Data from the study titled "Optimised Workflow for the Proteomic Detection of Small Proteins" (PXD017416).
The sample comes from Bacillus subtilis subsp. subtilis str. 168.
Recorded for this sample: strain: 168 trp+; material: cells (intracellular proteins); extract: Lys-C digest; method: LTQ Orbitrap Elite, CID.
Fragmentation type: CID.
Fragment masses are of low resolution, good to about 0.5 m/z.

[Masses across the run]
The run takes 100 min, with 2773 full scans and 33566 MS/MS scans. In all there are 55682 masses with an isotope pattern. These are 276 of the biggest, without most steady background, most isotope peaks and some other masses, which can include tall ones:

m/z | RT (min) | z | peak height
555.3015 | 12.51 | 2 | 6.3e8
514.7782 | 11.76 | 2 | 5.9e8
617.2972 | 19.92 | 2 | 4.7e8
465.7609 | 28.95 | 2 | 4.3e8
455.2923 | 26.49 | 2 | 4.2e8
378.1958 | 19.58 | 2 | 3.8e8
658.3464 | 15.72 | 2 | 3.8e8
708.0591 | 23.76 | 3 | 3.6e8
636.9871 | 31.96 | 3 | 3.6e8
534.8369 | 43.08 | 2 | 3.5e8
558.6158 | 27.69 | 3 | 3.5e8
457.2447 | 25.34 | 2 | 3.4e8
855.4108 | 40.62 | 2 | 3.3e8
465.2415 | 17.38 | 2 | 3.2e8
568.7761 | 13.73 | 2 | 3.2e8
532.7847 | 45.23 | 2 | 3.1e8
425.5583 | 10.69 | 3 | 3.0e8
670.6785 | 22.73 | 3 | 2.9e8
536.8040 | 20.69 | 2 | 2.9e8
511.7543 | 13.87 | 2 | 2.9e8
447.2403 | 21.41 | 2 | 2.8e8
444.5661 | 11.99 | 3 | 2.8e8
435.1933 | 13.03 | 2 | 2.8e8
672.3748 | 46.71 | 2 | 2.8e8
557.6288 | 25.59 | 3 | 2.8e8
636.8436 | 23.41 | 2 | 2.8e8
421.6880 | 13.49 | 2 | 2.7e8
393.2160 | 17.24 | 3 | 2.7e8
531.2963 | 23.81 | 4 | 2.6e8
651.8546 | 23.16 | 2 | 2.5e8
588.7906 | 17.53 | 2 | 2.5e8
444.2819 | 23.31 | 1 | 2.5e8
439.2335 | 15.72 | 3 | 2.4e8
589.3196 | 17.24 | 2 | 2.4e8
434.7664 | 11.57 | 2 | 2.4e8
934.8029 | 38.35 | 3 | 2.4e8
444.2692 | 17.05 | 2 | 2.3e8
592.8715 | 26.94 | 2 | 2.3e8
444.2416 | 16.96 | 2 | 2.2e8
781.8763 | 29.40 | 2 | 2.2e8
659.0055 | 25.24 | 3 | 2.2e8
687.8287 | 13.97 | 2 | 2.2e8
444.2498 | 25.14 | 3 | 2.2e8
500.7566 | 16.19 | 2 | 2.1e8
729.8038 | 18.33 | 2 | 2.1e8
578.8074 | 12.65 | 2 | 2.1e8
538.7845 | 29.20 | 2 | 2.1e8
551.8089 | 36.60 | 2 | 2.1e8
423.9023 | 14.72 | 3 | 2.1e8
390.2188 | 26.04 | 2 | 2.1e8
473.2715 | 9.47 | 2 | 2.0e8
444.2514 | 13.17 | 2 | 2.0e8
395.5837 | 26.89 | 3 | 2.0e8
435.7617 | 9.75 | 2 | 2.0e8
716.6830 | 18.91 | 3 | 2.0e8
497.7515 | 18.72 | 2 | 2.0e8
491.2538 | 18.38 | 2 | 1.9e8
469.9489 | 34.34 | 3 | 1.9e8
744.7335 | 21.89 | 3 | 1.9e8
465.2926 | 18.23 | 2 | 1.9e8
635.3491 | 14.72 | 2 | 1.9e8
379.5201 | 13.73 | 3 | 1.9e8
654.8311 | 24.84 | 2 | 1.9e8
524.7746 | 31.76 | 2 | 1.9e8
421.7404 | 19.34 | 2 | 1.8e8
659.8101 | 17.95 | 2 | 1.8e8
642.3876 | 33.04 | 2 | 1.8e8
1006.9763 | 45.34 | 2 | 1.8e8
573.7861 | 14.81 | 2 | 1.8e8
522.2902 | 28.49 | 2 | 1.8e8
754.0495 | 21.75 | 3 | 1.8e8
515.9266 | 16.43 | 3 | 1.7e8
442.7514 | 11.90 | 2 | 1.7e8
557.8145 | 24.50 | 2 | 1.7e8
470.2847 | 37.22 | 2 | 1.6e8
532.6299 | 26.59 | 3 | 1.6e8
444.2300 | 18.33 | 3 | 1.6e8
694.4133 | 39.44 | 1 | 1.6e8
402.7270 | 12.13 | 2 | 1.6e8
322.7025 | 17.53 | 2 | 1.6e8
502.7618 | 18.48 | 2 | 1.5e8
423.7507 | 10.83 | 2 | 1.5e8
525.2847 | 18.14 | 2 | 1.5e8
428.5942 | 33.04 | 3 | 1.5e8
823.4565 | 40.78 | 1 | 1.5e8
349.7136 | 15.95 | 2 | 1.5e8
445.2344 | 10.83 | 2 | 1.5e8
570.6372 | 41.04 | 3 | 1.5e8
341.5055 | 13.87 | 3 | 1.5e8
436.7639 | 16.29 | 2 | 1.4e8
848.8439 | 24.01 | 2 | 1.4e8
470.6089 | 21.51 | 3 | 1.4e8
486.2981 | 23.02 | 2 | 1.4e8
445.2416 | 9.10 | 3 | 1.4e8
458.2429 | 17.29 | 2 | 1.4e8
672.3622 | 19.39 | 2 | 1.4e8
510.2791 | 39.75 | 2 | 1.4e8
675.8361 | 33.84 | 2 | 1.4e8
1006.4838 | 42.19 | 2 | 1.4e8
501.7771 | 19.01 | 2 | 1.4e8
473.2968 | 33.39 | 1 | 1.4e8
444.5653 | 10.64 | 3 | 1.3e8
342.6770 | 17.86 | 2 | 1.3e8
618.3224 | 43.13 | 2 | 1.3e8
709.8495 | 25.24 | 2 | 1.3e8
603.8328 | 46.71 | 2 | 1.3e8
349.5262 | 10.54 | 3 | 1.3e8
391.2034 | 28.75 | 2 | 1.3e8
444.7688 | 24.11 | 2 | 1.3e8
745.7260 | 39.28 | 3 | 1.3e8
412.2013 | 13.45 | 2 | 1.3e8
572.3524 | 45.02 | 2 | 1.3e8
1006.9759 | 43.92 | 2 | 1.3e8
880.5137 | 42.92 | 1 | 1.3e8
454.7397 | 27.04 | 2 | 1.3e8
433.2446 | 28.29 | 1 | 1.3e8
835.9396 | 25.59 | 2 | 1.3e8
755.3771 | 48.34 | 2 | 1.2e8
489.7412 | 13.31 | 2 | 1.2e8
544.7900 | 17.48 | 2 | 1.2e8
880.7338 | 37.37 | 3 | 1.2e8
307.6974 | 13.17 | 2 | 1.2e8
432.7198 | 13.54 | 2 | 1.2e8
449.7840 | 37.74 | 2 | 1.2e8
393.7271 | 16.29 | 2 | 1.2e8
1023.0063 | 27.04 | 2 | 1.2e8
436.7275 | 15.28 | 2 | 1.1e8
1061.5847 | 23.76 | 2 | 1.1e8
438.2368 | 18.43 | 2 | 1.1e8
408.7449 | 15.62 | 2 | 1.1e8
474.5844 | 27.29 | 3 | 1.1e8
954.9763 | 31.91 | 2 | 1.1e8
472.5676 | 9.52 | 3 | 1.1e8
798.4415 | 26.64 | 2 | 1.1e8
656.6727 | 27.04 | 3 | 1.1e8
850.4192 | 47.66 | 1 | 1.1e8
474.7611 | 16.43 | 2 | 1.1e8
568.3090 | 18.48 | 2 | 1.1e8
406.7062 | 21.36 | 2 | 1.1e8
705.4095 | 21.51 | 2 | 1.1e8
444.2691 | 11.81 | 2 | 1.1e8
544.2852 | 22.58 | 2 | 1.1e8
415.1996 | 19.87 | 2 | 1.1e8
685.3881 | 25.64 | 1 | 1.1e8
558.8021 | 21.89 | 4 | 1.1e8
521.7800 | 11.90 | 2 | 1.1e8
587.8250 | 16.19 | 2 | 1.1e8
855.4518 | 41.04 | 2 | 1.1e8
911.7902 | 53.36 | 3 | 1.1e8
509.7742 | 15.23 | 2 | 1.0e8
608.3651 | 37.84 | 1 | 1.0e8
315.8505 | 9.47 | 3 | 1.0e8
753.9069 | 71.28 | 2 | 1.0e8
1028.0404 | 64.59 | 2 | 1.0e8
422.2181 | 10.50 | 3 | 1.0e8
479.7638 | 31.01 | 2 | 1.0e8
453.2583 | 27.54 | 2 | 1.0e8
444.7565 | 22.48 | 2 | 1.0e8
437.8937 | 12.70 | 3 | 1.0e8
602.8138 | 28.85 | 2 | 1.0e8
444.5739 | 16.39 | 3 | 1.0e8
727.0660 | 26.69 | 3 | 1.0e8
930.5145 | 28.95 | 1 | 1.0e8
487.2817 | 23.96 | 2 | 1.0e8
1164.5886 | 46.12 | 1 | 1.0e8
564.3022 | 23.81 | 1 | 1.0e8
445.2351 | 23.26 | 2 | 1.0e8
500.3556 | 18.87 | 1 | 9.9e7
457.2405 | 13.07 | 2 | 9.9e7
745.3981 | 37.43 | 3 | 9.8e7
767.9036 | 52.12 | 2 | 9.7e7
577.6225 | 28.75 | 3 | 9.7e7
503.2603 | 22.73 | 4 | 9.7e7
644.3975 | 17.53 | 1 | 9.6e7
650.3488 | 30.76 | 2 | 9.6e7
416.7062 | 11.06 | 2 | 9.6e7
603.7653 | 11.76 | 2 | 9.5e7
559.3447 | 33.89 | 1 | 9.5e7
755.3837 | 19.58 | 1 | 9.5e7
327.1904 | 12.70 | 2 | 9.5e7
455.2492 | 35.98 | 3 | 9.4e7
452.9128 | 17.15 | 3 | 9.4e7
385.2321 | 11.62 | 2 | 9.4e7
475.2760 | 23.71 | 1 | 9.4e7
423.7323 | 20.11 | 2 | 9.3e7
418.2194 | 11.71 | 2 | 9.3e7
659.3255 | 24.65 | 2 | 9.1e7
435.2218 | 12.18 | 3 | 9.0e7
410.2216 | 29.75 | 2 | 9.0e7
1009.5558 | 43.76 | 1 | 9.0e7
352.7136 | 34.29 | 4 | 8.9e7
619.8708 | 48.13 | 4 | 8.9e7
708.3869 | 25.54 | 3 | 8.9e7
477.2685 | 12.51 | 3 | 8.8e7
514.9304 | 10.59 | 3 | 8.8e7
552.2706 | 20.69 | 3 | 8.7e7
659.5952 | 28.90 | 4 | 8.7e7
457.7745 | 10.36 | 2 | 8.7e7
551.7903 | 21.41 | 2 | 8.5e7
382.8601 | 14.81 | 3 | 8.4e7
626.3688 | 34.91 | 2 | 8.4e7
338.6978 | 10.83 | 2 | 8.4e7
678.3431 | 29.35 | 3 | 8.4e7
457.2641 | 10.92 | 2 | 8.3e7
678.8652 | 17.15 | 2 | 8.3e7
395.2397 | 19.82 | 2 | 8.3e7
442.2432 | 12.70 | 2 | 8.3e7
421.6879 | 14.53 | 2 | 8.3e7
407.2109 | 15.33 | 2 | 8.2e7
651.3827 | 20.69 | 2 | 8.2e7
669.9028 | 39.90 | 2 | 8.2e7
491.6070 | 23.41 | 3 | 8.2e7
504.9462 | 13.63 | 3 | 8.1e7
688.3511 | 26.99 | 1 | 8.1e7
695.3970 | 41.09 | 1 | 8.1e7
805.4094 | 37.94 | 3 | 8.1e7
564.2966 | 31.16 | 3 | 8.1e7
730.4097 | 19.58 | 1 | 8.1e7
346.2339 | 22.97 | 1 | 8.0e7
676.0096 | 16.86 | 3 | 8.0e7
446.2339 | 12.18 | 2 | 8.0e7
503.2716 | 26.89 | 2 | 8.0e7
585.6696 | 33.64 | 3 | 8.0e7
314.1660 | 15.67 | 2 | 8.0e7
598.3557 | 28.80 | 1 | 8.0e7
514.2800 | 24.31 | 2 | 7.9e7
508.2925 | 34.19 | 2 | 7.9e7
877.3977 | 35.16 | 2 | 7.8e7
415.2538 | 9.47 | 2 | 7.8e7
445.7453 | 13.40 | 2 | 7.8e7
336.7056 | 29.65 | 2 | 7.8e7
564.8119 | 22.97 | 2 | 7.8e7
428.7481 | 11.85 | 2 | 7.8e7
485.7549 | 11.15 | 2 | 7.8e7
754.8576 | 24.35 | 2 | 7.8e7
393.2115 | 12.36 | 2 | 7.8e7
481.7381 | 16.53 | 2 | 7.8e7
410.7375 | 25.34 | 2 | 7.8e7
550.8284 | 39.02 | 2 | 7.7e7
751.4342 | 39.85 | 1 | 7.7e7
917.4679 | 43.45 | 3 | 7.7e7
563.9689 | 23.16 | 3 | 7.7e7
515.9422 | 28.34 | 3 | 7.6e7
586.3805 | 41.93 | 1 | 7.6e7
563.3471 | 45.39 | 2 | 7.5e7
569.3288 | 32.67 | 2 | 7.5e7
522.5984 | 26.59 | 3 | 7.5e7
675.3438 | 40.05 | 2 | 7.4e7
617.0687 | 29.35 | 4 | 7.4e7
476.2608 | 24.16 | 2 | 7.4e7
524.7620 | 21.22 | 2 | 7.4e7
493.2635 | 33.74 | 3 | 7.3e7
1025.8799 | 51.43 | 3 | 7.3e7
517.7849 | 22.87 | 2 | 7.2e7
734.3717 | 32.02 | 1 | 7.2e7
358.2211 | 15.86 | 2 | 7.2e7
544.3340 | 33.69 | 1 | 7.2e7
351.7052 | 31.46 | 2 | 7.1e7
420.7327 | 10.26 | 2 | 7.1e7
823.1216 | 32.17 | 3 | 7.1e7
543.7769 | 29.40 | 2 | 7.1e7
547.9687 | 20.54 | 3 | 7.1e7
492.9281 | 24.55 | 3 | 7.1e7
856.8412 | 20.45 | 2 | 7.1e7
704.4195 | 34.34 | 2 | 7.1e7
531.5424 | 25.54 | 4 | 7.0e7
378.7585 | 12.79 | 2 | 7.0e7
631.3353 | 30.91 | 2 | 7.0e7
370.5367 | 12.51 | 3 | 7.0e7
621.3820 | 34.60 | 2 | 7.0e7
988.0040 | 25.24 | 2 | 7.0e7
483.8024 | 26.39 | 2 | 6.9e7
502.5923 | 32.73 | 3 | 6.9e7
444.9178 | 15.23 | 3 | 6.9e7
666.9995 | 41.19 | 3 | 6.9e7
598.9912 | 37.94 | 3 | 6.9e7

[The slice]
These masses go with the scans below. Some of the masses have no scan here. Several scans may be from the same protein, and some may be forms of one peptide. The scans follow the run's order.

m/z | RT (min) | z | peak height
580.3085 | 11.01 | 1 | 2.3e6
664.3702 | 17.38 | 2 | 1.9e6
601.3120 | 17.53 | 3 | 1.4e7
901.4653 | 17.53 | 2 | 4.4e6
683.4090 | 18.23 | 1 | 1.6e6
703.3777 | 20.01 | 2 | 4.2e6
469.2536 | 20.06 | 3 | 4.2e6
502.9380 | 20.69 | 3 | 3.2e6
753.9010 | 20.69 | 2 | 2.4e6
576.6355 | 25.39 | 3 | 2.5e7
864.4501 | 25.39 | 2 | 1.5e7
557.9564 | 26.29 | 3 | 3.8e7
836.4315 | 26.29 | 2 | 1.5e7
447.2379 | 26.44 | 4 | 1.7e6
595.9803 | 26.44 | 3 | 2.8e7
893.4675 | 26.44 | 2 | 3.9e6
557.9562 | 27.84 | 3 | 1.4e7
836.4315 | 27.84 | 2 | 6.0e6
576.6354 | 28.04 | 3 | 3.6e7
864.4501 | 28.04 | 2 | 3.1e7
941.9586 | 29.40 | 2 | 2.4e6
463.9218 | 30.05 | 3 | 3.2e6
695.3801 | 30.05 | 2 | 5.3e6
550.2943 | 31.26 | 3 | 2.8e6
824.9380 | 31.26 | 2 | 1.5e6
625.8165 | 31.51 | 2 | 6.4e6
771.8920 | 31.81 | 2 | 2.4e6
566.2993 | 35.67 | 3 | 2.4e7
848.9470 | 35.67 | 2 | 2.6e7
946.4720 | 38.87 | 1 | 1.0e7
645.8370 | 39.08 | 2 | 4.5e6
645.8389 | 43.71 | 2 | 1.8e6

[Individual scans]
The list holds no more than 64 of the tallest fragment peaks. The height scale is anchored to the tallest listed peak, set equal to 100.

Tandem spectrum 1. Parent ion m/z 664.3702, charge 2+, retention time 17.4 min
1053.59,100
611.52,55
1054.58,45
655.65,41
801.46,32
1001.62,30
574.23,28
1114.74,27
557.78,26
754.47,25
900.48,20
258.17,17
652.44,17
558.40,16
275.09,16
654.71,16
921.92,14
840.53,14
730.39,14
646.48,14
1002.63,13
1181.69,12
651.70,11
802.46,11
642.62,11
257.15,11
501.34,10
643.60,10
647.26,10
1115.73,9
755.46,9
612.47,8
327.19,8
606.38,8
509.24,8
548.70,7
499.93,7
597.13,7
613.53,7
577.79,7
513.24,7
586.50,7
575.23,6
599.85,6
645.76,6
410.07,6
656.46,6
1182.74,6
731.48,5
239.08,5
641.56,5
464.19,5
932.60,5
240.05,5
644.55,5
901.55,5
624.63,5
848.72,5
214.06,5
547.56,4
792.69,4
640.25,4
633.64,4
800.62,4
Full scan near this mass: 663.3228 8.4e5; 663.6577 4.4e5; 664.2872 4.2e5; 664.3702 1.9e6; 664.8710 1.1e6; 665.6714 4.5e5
Call: NVLTVARPSDQK
Confidence in the match: 0.99
From: Large ribosomal subunit protein uL6 (rplF, P46898)
Interpreted peaks: 214.06 is b2, 257.15 is y2-18, 258.17 is y2-17, 275.09 is y2, 327.19 is b3, 501.34 is y9(2+), 509.24 is b5-18, 557.78 is y10(2+), 574.23 is y5, 575.23 is y5+i, 655.65 is precursor-18(2+), 730.39 is y6, 731.48 is y6+i, 754.47 is b7, 755.46 is b7+i, 801.46 is y7, 802.46 is y7+i, 900.48 is y8, 901.55 is y8+i, 1001.62 is y9, 1002.63 is y9+i, 1053.59 is b10, 1054.58 is b10+i, 1114.74 is y10, 1115.73 is y10+i, 1181.69 is b11, 1182.74 is b11+i

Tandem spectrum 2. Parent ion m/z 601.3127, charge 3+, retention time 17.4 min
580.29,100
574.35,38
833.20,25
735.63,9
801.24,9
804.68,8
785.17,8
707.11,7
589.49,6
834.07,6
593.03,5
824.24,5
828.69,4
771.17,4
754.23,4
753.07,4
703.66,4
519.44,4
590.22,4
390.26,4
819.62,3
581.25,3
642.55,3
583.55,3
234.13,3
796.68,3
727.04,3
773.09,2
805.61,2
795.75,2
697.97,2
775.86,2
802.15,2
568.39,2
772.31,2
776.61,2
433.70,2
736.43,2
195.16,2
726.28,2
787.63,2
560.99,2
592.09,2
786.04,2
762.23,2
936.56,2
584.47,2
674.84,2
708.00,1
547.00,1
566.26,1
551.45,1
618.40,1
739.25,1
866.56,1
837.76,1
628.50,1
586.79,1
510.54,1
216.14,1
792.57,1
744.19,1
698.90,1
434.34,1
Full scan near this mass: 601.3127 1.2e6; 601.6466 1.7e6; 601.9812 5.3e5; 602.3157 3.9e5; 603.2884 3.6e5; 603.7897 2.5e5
Call: HGTTRSLLGNM(ox)VEGVSK
Confidence in the match: 0.99
From: Large ribosomal subunit protein uL6 (rplF, P46898)
Interpreted peaks: 234.13 is y2, 390.26 is y4, 593.03 is b11(2+), 642.55 is b12(2+), 703.66 is y13(2+), 707.11 is b13(2+), 735.63 is b14(2+), 785.17 is b15(2+), 804.68 is y15(2+), 828.69 is b16(2+), 833.20 is y16(2+)

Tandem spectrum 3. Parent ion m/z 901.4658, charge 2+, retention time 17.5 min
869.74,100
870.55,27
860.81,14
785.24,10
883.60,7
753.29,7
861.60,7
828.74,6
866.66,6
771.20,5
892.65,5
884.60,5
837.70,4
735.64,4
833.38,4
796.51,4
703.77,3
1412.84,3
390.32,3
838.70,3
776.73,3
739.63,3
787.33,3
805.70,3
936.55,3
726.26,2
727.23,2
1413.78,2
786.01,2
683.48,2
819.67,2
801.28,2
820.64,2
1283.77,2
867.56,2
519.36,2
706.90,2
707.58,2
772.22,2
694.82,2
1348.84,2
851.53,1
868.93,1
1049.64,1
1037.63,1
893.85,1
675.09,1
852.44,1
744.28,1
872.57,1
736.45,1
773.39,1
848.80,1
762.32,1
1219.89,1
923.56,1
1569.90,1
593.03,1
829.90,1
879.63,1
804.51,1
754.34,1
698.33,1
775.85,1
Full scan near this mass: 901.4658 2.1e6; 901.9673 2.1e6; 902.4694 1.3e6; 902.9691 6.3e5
The same neutral mass as scan 2, in a different charge state and at about the same time. The peaks in common include that scan's b15(2+), y4 and y13(2+).
Call: HGTTRSLLGNM(ox)VEGVSK
Confidence in the match: 0.99
From: Large ribosomal subunit protein uL6 (rplF, P46898)
Interpreted peaks: 390.32 is y4, 703.77 is y13(2+), 753.29 is b7, 754.34 is b7+i, 785.24 is b15(2+), 866.66 is b8, 867.56 is b8+i, 892.65 is precursor-18(2+), 936.55 is y9, 1412.84 is b13, 1413.78 is b13+i

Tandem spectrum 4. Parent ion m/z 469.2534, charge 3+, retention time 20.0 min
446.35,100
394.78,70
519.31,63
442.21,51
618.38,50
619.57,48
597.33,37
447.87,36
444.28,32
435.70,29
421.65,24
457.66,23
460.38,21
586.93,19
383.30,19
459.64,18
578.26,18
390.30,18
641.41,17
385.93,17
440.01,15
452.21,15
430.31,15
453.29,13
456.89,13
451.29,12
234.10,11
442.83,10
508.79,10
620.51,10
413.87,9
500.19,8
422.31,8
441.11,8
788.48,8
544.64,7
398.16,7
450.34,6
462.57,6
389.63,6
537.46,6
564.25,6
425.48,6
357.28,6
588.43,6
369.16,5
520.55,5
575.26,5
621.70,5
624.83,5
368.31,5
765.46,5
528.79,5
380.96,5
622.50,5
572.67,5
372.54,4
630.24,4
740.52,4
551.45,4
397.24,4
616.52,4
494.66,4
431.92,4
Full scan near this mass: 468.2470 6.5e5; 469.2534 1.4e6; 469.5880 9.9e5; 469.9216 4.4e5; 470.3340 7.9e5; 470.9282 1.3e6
Compared with scan 2, this peptide measures about 396.18 Da lighter. The peaks in common include scan 2's y2 and y4. Moved by the same mass, divided by the ion's charge: scan 2's b11(2+) to 394.78 (b7(2+) here), b12(2+) to 444.28 (b8(2+) here), b13(2+) to 508.79 (b9(2+) here), b14(2+) to 537.46 (b10(2+) here), b15(2+) to 586.93 (b11(2+) here).
Call: RSLLGNM(ox)VEGVSK
Confidence in the match: 0.99
From: Large ribosomal subunit protein uL6 (rplF, P46898)
Interpreted peaks: 234.10 is y2, 357.28 is b3, 383.30 is y7(2+), 385.93 is b7-18(2+), 390.30 is y4, 394.78 is b7(2+), 444.28 is b8(2+), 508.79 is b9(2+), 519.31 is y5, 537.46 is b10(2+), 586.93 is b11(2+), 618.38 is y6, 641.41 is b6, 765.46 is y7, 788.48 is b7

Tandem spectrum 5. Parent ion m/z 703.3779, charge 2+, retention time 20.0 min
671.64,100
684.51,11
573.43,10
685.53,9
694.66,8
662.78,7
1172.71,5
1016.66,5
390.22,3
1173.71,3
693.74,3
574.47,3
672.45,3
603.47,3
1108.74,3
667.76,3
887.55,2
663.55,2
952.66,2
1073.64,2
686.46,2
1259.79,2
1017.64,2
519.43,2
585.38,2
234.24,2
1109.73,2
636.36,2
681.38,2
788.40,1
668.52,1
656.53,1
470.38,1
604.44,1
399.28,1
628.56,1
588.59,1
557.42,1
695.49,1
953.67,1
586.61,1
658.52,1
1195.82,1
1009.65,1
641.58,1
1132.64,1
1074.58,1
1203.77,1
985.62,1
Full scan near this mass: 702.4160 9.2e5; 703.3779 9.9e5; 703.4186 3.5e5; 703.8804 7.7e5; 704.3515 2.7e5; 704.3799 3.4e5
Call: RSLLGNM(ox)VEGVSK
Confidence in the match: 0.99
From: Large ribosomal subunit protein uL6 (rplF, P46898)
Interpreted peaks: 234.24 is y2, 390.22 is y4, 694.66 is precursor-18(2+), 887.55 is b8, 1016.66 is b9, 1017.64 is b9+i, 1073.64 is b10, 1074.58 is b10+i, 1172.71 is b11, 1173.71 is b11+i

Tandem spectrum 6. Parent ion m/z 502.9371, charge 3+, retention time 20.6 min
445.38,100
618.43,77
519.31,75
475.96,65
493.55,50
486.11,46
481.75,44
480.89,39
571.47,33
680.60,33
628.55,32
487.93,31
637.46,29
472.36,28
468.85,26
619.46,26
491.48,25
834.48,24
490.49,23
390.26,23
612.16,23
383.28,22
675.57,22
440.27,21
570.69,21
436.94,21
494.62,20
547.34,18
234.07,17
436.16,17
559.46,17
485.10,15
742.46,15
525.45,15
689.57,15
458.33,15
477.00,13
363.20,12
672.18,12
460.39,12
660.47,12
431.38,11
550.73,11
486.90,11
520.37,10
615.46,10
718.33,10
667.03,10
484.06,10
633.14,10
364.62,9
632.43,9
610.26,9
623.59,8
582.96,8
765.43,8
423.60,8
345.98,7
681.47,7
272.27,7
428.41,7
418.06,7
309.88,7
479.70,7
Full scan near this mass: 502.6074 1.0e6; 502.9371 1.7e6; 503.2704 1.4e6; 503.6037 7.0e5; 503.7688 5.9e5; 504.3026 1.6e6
Relative to scan 4, this peptide measures about 101.05 Da heavier. Shared peaks include that scan's y2, y4, y5, y6, y7 and y7(2+). Moved by the same mass, divided by the ion's charge: scan 4's b3 to 458.33 (b4 here), b6 to 742.46 (b7 here), b7(2+) to 445.38 (b8(2+) here), b9(2+) to 559.46 (b10(2+) here), b11(2+) to 637.46 (b12(2+) here).
Call: TRSLLGNM(ox)VEGVSK
Confidence in the match: 0.99
From: Large ribosomal subunit protein uL6 (rplF, P46898)
Interpreted peaks: 234.07 is y2, 309.88 is y6(2+), 383.28 is y7(2+), 390.26 is y4, 440.27 is y8(2+) or b4-18, 445.38 is b8(2+), 458.33 is b4, 468.85 is y9(2+), 519.31 is y5, 520.37 is y5+i, 525.45 is y10(2+), 559.46 is b10(2+), 571.47 is b5, 618.43 is y6, 619.46 is y6+i, 628.55 is b6, 637.46 is b12(2+), 742.46 is b7, 765.43 is y7

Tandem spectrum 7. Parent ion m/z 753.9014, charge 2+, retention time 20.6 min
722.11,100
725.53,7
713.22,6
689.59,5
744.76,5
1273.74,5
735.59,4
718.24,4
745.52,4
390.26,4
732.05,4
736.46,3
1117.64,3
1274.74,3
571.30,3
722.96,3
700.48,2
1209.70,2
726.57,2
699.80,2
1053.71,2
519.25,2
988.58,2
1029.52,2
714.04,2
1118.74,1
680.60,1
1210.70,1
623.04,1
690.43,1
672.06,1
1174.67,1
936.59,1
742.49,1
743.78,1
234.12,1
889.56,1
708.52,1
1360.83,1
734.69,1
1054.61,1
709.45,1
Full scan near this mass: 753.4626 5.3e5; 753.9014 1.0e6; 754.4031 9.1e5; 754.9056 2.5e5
Same neutral mass as scan 6, at another charge and at about the same time. The peaks in common include scan 6's b5, b7, y4 and y5.
Call: TRSLLGNM(ox)VEGVSK
Confidence in the match: 0.99
From: Large ribosomal subunit protein uL6 (rplF, P46898)
Interpreted peaks: 390.26 is y4, 519.25 is y5, 571.30 is b5, 725.53 is b7-17, 726.57 is b7-17+i, 742.49 is b7, 988.58 is b9, 1117.64 is b10, 1118.74 is b10+i, 1174.67 is b11, 1273.74 is b12, 1274.74 is b12+i

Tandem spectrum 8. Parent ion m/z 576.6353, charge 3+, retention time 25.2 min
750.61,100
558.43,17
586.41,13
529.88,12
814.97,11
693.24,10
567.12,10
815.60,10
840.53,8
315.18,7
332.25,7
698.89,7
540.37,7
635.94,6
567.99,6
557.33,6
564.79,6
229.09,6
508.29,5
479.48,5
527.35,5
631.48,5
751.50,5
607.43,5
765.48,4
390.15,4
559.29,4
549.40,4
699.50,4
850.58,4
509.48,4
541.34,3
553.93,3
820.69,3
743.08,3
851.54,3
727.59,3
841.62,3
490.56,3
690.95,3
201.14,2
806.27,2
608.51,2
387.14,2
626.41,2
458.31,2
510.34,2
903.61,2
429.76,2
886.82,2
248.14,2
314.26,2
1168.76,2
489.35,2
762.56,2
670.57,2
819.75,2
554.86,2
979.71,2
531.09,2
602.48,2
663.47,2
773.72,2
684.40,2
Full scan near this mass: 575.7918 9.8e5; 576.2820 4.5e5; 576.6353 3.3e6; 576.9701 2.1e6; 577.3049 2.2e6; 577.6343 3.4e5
Call: none found

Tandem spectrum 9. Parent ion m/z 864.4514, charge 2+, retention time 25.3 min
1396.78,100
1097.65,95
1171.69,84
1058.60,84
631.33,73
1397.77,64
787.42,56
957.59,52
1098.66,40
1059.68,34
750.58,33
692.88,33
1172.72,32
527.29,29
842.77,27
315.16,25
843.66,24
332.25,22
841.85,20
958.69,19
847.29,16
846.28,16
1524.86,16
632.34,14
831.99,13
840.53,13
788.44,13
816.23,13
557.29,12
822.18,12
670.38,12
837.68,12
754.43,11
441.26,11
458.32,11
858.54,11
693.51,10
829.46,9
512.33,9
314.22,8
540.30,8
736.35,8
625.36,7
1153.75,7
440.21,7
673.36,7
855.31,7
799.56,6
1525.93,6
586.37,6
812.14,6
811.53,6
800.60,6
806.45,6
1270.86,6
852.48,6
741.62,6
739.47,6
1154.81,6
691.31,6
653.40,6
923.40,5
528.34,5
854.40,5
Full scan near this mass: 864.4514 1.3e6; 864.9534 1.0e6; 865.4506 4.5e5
Call: unknown

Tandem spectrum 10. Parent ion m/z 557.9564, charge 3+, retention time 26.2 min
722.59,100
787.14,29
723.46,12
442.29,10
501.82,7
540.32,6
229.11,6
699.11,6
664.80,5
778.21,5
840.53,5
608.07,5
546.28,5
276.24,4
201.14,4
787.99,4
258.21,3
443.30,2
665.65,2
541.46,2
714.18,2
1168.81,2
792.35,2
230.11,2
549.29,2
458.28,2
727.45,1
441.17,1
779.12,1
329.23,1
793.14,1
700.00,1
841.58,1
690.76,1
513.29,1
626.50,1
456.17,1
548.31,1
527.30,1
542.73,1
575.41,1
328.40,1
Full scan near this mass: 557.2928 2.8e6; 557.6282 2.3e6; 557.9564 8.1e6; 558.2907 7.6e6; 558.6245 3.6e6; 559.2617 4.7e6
Call: VEDNVLTVARPSDQ(deam)K
Confidence in the match: 0.98
From: Large ribosomal subunit protein uL6 (rplF, P46898)
Interpreted peaks: 201.14 is a2, 229.11 is b2, 258.21 is y2-18, 276.24 is y2, 442.29 is y8-18(2+), 501.82 is y9(2+), 608.07 is y11(2+), 664.80 is y12(2+), 699.11 is b13(2+), 722.59 is y13(2+), 787.14 is y14(2+)

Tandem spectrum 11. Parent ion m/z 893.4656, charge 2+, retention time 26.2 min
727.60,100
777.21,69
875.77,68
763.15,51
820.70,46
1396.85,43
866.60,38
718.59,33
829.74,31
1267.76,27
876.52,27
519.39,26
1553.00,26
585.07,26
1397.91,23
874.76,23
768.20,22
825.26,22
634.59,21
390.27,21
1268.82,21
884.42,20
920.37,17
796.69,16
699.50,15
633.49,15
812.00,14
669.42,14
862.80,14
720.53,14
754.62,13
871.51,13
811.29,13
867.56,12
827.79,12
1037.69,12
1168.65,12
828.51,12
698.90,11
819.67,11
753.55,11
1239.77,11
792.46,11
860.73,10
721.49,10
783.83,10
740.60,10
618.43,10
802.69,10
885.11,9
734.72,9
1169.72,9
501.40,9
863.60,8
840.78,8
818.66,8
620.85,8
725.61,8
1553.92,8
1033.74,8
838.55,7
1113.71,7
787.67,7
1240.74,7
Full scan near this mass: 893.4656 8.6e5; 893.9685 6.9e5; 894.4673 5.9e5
Against scan 2, this peptide measures about 16.00 Da lighter. The peaks in common include that scan's y4. Shifted by that mass, divided by the ion's charge: that scan's b11(2+) to 585.07, b12(2+) to 634.59, b14(2+) to 727.60, b15(2+) to 777.21, b16(2+) to 820.70.
Call: HGTTRSLLGNMVEGVSK
Confidence in the match: 0.99
From: Large ribosomal subunit protein uL6 (rplF, P46898)
Interpreted peaks: 390.27 is y4, 501.40 is y5-18, 519.39 is y5, 585.07 is b11(2+), 618.43 is y6, 634.59 is b12(2+), 718.59 is b14-18(2+), 725.61 is a7, 727.60 is b14(2+), 753.55 is b7, 777.21 is b15(2+), 787.67 is y15-18(2+), 796.69 is y15(2+), 820.70 is b16(2+), 825.26 is y16(2+), 838.55 is a8, 866.60 is b8, 867.56 is b8+i, 884.42 is precursor-18(2+), 1033.74 is y10, 1037.69 is b10, 1168.65 is b11, 1169.72 is b11+i, 1239.77 is a12, 1267.76 is b12, 1268.82 is b12+i, 1396.85 is b13, 1397.91 is b13+i, 1553.00 is b15, 1553.92 is b15+i

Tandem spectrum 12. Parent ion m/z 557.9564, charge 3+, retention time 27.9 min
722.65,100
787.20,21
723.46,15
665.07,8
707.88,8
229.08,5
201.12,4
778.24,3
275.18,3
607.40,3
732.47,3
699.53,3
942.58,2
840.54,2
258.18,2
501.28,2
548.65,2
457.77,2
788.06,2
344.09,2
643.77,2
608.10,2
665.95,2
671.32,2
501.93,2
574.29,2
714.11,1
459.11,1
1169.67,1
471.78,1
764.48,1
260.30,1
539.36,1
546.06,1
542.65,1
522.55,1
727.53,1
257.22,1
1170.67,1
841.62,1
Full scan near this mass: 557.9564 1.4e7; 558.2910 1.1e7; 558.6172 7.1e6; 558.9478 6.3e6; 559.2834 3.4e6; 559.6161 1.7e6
The same precursor as scan 10, but 2 min later. A modification may sit on another residue here, which would move the fragments between the two sites. The peaks in common include scan 10's b2, b13(2+), y12(2+), y13(2+) and y14(2+).
Call: VEDN(deam)VLTVARPSDQK
Confidence in the match: 0.98
From: Large ribosomal subunit protein uL6 (rplF, P46898)
Interpreted peaks: 201.12 is a2, 229.08 is b2, 258.18 is y2-17, 275.18 is y2, 344.09 is b3, 501.28 is y9(2+), 607.40 is y11(2+), 665.07 is y12(2+), 671.32 is b6, 699.53 is b13(2+), 722.65 is y13(2+), 787.20 is y14(2+), 942.58 is b9

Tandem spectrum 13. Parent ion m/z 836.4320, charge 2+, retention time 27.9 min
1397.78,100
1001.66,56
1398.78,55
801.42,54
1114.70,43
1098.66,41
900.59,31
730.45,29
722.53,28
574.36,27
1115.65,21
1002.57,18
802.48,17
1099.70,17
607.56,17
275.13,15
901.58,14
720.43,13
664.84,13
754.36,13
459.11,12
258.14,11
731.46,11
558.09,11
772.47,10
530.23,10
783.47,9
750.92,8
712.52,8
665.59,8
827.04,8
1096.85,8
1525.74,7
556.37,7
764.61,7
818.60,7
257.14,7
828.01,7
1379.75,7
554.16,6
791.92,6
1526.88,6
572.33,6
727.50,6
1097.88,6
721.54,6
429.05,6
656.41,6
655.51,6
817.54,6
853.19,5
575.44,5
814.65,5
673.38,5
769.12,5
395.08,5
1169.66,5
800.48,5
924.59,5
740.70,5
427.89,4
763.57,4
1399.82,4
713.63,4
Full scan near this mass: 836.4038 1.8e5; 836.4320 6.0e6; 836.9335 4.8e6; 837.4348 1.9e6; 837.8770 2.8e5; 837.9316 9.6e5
Same neutral mass as scan 12, in a different charge state and at about the same time. Shared peaks include that scan's y2, y11(2+), y12(2+) and y13(2+).
Call: VEDN(deam)VLTVARPSDQK
Confidence in the match: 0.98
From: Large ribosomal subunit protein uL6 (rplF, P46898)
Interpreted peaks: 257.14 is y2-18, 258.14 is y2-17, 275.13 is y2, 459.11 is b4, 530.23 is a5, 556.37 is y5-18, 558.09 is y10(2+), 574.36 is y5, 575.44 is y5+i, 607.56 is y11(2+), 664.84 is y12(2+), 712.52 is y6-18, 713.63 is y6-18+i, 722.53 is y13(2+), 730.45 is y6, 731.46 is y6+i, 754.36 is b7-18, 772.47 is b7, 783.47 is y7-18, 801.42 is y7, 802.48 is y7+i, 900.59 is y8, 901.58 is y8+i, 924.59 is b9-18, 1001.66 is y9, 1002.57 is y9+i, 1098.66 is b10, 1099.70 is b10+i, 1114.70 is y10, 1115.65 is y10+i, 1379.75 is b13-18, 1397.78 is b13, 1398.78 is b13+i, 1525.74 is b14, 1526.88 is b14+i

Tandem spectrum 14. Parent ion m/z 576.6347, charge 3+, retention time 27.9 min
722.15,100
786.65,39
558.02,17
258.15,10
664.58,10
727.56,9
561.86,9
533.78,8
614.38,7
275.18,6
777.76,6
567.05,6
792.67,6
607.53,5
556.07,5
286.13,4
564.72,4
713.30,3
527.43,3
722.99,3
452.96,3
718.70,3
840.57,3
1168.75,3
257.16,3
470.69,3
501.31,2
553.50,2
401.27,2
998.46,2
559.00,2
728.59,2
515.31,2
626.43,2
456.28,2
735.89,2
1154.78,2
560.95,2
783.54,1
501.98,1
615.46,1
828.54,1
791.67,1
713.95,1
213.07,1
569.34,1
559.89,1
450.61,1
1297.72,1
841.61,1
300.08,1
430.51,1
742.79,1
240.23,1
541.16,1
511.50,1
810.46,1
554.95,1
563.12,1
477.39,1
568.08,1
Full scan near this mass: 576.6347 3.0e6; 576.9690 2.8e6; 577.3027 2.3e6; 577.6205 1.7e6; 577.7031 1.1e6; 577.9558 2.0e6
Against scan 13, the neutral mass is about 56.03 Da heavier. The peaks in common include that scan's y2, y10(2+), y11(2+), y12(2+) and y13(2+).
Call: (cam)-VEDNVLTVARPSDQK
Confidence in the match: 0.85
Also possible: anything else - 0.15
From: Large ribosomal subunit protein uL6 (rplF, P46898)
Interpreted peaks: 257.16 is y2-18, 258.15 is a2 or y2-17, 275.18 is y2, 286.13 is b2, 501.31 is y9(2+), 558.02 is y10(2+), 607.53 is y11(2+), 614.38 is b5, 615.46 is b5+i, 664.58 is y12(2+), 722.15 is y13(2+), 727.56 is b13(2+) or b6, 786.65 is y14(2+), 998.46 is b9

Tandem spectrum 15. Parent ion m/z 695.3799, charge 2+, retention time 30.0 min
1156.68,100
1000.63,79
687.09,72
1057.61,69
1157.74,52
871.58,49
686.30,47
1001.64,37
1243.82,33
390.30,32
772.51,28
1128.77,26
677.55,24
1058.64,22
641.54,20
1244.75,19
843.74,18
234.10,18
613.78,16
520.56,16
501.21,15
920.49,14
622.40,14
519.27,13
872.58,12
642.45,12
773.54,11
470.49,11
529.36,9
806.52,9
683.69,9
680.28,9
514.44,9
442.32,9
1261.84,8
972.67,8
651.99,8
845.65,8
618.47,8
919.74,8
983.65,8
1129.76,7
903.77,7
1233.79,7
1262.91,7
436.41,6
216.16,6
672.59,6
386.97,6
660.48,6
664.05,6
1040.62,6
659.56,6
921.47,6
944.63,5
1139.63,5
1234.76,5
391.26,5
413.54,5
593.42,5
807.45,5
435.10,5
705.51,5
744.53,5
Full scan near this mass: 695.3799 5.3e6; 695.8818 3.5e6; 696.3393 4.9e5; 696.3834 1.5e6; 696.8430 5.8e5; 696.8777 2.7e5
Against scan 4, this peptide measures about 15.99 Da lighter. The peaks in common include scan 4's b6, y2, y4, y5 and y6. Moved by the same mass, divided by the ion's charge: scan 4's b7 to 772.51, b8(2+) to 436.41, b10(2+) to 529.36.
Call: RSLLGNMVEGVSK
Confidence in the match: 0.99
From: Large ribosomal subunit protein uL6 (rplF, P46898)
Interpreted peaks: 234.10 is y2, 390.30 is y4, 391.26 is y4+i, 436.41 is b8(2+), 442.32 is a4, 470.49 is b4, 519.27 is y5, 529.36 is b10(2+), 618.47 is y6, 622.40 is b12(2+), 641.54 is b6, 686.30 is precursor-18(2+), 744.53 is a7, 772.51 is b7, 773.54 is b7+i, 871.58 is b8, 872.58 is b8+i, 920.49 is y9, 921.47 is y9+i, 983.65 is b9-17, 1000.63 is b9, 1001.64 is b9+i, 1040.62 is b10-17, 1057.61 is b10, 1058.64 is b10+i, 1128.77 is y11-18 or a11, 1139.63 is b11-17, 1156.68 is b11, 1157.74 is b11+i, 1233.79 is y12, 1234.76 is y12+i, 1243.82 is b12, 1244.75 is b12+i

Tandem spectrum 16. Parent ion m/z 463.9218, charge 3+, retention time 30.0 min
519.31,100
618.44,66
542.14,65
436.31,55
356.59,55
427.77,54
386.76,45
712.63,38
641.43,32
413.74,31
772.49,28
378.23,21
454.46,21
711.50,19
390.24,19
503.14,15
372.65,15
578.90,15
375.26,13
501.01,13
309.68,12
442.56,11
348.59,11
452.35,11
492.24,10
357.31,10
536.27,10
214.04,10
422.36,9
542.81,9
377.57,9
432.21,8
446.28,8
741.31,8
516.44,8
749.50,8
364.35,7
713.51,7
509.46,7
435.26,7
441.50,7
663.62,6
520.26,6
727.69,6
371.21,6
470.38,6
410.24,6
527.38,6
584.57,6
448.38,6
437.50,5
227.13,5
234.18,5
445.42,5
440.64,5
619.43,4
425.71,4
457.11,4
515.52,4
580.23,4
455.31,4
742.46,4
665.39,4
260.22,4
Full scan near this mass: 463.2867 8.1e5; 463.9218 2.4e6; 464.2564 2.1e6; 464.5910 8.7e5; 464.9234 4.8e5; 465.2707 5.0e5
Same neutral mass as scan 15, in a different charge state and at about the same time. Recurring here: that scan's b4, b6, b7, b8(2+), y2, y4, y5 and y6.
Call: RSLLGNMVEGVSK
Confidence in the match: 0.99
From: Large ribosomal subunit protein uL6 (rplF, P46898)
Interpreted peaks: 227.13 is b2-17, 234.18 is y2, 260.22 is y5(2+), 309.68 is y6(2+), 357.31 is b3, 375.26 is y7(2+), 386.76 is b7(2+), 390.24 is y4, 432.21 is y8(2+), 436.31 is b8(2+), 470.38 is b4, 501.01 is b9(2+), 519.31 is y5, 520.26 is y5+i, 527.38 is b5, 578.90 is b11(2+), 618.44 is y6, 619.43 is y6+i, 641.43 is b6, 749.50 is y7, 772.49 is b7

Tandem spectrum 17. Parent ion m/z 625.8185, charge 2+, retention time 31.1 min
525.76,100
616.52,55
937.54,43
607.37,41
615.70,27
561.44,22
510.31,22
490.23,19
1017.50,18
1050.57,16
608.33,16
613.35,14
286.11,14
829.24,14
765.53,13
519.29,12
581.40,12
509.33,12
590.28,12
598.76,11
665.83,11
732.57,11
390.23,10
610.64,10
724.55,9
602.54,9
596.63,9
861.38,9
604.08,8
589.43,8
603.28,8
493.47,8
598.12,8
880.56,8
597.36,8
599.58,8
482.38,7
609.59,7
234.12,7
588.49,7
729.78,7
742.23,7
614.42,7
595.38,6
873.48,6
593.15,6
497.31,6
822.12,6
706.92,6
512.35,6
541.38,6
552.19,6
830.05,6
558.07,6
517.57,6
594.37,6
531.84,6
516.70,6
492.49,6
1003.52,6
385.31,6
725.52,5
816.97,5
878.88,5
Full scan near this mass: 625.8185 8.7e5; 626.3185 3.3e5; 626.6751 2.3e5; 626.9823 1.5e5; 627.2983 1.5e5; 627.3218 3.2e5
Compared with scan 4, this peptide measures about 155.12 Da lighter. Recurring here: that scan's y2, y4, y5 and y7.
Call: SLLGN(deam)M(ox)VEGVSK
Confidence in the match: 0.98
From: Large ribosomal subunit protein uL6 (rplF, P46898)
Interpreted peaks: 234.12 is y2, 390.23 is y4, 519.29 is y5, 525.76 is y10(2+), 616.52 is precursor-18(2+), 765.53 is y7, 861.38 is b8, 880.56 is y8, 937.54 is y9, 1017.50 is b10, 1050.57 is y10

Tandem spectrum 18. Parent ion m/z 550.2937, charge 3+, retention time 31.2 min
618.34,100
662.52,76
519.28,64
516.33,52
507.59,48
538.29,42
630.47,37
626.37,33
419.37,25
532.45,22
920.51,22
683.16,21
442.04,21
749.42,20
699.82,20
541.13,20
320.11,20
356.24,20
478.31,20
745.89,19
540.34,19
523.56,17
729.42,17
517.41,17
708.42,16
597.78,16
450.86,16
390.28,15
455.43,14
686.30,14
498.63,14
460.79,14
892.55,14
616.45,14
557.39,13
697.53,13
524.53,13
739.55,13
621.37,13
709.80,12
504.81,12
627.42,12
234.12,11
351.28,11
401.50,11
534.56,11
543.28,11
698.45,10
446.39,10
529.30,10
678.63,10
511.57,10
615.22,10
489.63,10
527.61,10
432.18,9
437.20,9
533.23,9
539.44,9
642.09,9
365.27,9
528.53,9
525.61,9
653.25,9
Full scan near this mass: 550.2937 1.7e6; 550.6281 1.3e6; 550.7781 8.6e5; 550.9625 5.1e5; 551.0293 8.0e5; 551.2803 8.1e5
Compared with scan 11, this peptide measures about 137.06 Da lighter. The peaks in common include scan 11's y4, y5 and y6. Moved by the same mass, divided by the ion's charge: that scan's b8 to 729.42 (b7 here), b11(2+) to 516.33 (b10(2+) here), b15(2+) to 708.42 (b14(2+) here).
Call: GTTRSLLGNMVEGVSK
Confidence in the match: 0.99
From: Large ribosomal subunit protein uL6 (rplF, P46898)
Interpreted peaks: 234.12 is y2, 365.27 is b7(2+), 390.28 is y4, 432.18 is y8(2+), 450.86 is b9(2+), 460.79 is y9(2+), 516.33 is b10(2+), 519.28 is y5, 618.34 is y6, 630.47 is b12(2+), 708.42 is b14(2+), 729.42 is b7, 745.89 is y14(2+), 749.42 is y7, 920.51 is y9

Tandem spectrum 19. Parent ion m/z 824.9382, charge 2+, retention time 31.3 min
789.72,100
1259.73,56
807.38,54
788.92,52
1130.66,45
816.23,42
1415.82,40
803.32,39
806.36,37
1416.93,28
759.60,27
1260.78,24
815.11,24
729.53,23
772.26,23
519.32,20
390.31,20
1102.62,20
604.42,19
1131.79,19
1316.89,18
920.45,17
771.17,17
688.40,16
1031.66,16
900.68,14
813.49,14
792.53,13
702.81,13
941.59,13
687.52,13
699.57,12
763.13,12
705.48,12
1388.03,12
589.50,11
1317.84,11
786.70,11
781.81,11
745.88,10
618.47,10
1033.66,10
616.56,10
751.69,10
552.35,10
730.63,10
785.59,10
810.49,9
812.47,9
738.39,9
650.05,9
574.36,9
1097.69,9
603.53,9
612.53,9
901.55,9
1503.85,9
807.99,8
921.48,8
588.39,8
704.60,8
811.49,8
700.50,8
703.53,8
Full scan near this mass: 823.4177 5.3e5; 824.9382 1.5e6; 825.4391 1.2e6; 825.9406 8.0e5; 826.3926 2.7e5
The same neutral mass as scan 18, in a different charge state and at about the same time. Shared peaks include scan 18's b7, y4, y5, y6 and y9.
Call: GTTRSLLGNMVEGVSK
Confidence in the match: 0.99
From: Large ribosomal subunit protein uL6 (rplF, P46898)
Interpreted peaks: 390.31 is y4, 519.32 is y5, 588.39 is a6, 616.56 is b6, 618.47 is y6, 729.53 is b7, 730.63 is b7+i, 816.23 is precursor-18(2+), 900.68 is b9, 901.55 is b9+i, 920.45 is y9, 921.48 is y9+i, 1031.66 is b10, 1033.66 is y10, 1130.66 is b11, 1131.79 is b11+i, 1259.73 is b12, 1260.78 is b12+i, 1316.89 is b13, 1317.84 is b13+i, 1415.82 is b14, 1416.93 is b14+i

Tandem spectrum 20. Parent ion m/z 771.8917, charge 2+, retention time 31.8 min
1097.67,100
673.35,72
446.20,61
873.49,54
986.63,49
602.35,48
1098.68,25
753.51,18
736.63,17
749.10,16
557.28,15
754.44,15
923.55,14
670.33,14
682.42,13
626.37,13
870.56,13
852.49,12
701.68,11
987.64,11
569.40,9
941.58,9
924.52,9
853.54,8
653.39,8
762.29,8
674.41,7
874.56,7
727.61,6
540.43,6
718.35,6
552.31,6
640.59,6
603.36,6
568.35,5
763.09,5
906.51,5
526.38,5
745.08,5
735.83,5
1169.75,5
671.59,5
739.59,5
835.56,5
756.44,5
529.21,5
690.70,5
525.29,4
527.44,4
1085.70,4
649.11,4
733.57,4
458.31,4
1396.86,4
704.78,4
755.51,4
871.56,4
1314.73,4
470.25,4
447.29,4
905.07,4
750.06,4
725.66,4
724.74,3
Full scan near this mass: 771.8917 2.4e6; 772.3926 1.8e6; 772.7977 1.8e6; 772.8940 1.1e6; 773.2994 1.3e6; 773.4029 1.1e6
Call: VEDNVLTVARPSDQ
Confidence in the match: 0.99
From: Large ribosomal subunit protein uL6 (rplF, P46898)
Interpreted peaks: 446.20 is y4, 447.29 is y4+i, 458.31 is b4, 557.28 is b5, 602.35 is y5, 603.36 is y5+i, 653.39 is b6-17, 670.33 is b6, 673.35 is y6, 674.41 is y6+i, 753.51 is b7-18, 852.49 is b8-18, 870.56 is b8, 871.56 is b8+i, 873.49 is y8, 874.56 is y8+i, 923.55 is b9-18, 941.58 is b9, 986.63 is y9, 987.64 is y9+i, 1085.70 is y10, 1097.67 is b10, 1098.68 is b10+i, 1314.73 is y12, 1396.86 is b13

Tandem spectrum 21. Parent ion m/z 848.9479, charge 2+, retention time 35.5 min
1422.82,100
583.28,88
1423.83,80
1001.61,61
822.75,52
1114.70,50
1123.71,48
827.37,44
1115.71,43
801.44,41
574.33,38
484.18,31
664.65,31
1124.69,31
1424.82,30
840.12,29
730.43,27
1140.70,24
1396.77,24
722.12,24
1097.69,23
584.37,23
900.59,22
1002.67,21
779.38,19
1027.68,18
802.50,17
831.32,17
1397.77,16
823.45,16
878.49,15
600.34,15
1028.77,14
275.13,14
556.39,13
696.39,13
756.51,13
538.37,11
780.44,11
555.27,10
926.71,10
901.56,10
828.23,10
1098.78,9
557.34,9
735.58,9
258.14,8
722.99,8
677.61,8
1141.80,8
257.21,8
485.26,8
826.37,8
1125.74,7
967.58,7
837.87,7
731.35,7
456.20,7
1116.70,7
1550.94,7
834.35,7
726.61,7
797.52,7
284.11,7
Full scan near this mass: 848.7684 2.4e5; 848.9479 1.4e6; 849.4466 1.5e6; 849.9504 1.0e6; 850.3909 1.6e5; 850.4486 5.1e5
Compared with scan 14, the neutral mass is about 31.00 Da lighter. The peaks in common include scan 14's y2, y12(2+) and y13(2+). Moved by the same mass: that scan's b5 to 583.28, b9 to 967.58.
Call: (+26)-VEDNVLTVARPSDQK
Confidence in the match: 0.90
From: Large ribosomal subunit protein uL6 (rplF, P46898)
Interpreted peaks: 257.21 is y2-18, 258.14 is y2-17, 275.13 is y2, 456.20 is a4, 484.18 is b4, 485.26 is b4+i, 555.27 is a5, 556.39 is y5-18, 574.33 is y5, 583.28 is b5, 584.37 is b5+i, 664.65 is y12(2+), 696.39 is b6, 722.12 is y13(2+), 730.43 is y6, 731.35 is y6+i, 779.38 is b7-18, 797.52 is b7, 801.44 is y7, 802.50 is y7+i, 840.12 is precursor-18(2+), 878.49 is b8-18, 900.59 is y8, 901.56 is y8+i, 967.58 is b9, 1001.61 is y9, 1002.67 is y9+i, 1097.69 is y10-17, 1098.78 is y10-17+i, 1114.70 is y10, 1115.71 is y10+i, 1123.71 is b10, 1124.69 is b10+i, 1422.82 is b13, 1423.83 is b13+i, 1550.94 is b14

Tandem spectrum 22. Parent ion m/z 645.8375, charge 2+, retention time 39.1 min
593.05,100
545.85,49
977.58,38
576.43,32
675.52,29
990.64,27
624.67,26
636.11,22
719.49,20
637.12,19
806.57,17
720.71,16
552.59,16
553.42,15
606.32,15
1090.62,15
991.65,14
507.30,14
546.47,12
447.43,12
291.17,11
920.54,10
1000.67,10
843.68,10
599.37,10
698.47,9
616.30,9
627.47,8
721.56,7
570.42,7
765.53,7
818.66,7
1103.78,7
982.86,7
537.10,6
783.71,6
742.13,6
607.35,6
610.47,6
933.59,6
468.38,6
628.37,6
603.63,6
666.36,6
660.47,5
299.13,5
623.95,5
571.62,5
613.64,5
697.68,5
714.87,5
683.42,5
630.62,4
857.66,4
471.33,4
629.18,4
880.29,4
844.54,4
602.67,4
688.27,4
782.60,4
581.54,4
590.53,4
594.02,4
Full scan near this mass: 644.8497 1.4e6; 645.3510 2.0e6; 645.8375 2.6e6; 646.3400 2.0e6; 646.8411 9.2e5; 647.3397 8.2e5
Call: no reliable match

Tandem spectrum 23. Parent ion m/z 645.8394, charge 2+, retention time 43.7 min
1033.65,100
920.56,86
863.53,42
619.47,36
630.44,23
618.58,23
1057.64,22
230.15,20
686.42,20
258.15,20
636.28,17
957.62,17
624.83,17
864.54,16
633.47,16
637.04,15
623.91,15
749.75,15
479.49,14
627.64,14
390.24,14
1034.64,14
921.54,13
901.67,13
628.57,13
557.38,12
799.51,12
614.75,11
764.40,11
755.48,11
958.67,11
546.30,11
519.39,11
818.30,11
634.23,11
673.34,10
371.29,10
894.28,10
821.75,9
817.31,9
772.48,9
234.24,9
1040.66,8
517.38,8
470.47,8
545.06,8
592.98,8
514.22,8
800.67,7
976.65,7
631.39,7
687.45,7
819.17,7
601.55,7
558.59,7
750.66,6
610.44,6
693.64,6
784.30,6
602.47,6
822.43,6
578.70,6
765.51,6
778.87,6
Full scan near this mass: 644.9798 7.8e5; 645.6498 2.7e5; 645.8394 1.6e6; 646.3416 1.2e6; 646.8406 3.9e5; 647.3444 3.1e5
Call: (cam)-SLLGNMVEGVSK
Confidence in the match: 0.40
Also possible: anything else - 0.60
From: Large ribosomal subunit protein uL6 (rplF, P46898), if the peptide is right
Interpreted peaks: 230.15 is a2, 234.24 is y2, 258.15 is b2, 371.29 is b3, 390.24 is y4, 517.38 is y10(2+), 519.39 is y5, 601.55 is y6-17, 618.58 is y6, 673.34 is b6, 755.48 is b7-17, 772.48 is b7, 863.53 is y8, 864.54 is y8+i, 901.67 is b8, 920.56 is y9, 921.54 is y9+i, 1033.65 is y10, 1034.64 is y10+i, 1040.66 is b10-17, 1057.64 is b10

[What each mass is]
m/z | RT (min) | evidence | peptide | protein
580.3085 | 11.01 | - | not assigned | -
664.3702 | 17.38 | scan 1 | NVLTVARPSDQK | rplF
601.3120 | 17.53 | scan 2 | HGTTRSLLGNM(ox)VEGVSK | rplF
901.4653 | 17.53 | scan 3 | HGTTRSLLGNM(ox)VEGVSK | rplF
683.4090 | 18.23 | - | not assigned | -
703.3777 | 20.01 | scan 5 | RSLLGNM(ox)VEGVSK | rplF
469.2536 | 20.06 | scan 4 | RSLLGNM(ox)VEGVSK | rplF
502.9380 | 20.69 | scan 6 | TRSLLGNM(ox)VEGVSK | rplF
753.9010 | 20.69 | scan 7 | TRSLLGNM(ox)VEGVSK | rplF
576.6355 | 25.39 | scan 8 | not assigned | -
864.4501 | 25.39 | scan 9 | not assigned | -
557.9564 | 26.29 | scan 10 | VEDNVLTVARPSDQ(deam)K | rplF
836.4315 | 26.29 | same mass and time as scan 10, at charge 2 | VEDNVLTVARPSDQ(deam)K | rplF
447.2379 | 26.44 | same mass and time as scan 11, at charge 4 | HGTTRSLLGNMVEGVSK | rplF
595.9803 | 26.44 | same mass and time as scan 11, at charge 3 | HGTTRSLLGNMVEGVSK | rplF
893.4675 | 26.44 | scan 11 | HGTTRSLLGNMVEGVSK | rplF
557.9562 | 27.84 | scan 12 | VEDN(deam)VLTVARPSDQK | rplF
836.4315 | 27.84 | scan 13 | VEDN(deam)VLTVARPSDQK | rplF
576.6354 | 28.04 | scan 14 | (cam)-VEDNVLTVARPSDQK | rplF
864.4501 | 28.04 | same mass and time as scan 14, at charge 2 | (cam)-VEDNVLTVARPSDQK | rplF
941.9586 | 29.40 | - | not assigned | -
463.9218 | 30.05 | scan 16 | RSLLGNMVEGVSK | rplF
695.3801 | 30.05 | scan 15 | RSLLGNMVEGVSK | rplF
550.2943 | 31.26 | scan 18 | GTTRSLLGNMVEGVSK | rplF
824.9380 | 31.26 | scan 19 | GTTRSLLGNMVEGVSK | rplF
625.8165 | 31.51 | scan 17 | SLLGN(deam)M(ox)VEGVSK | rplF
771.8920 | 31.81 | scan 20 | VEDNVLTVARPSDQ | rplF
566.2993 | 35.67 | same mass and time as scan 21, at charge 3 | (+26)-VEDNVLTVARPSDQK | rplF
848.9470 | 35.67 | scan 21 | (+26)-VEDNVLTVARPSDQK | rplF
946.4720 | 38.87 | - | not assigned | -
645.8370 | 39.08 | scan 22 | not assigned | -
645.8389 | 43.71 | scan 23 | (cam)-SLLGNMVEGVSK (only a guess) | rplF, if the peptide is right

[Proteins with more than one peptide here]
- Scans 1, 2, 3, 4, 5, 6, 7, 10, 11, 12, 13, 14, 15, 16, 17, 18, 19, 20 and 21: 8 peptides of Large ribosomal subunit protein uL6 (rplF, P46898). These scans cover residues 46-60 and 66-82 of its 179 residues. Scan 23 may belong here too.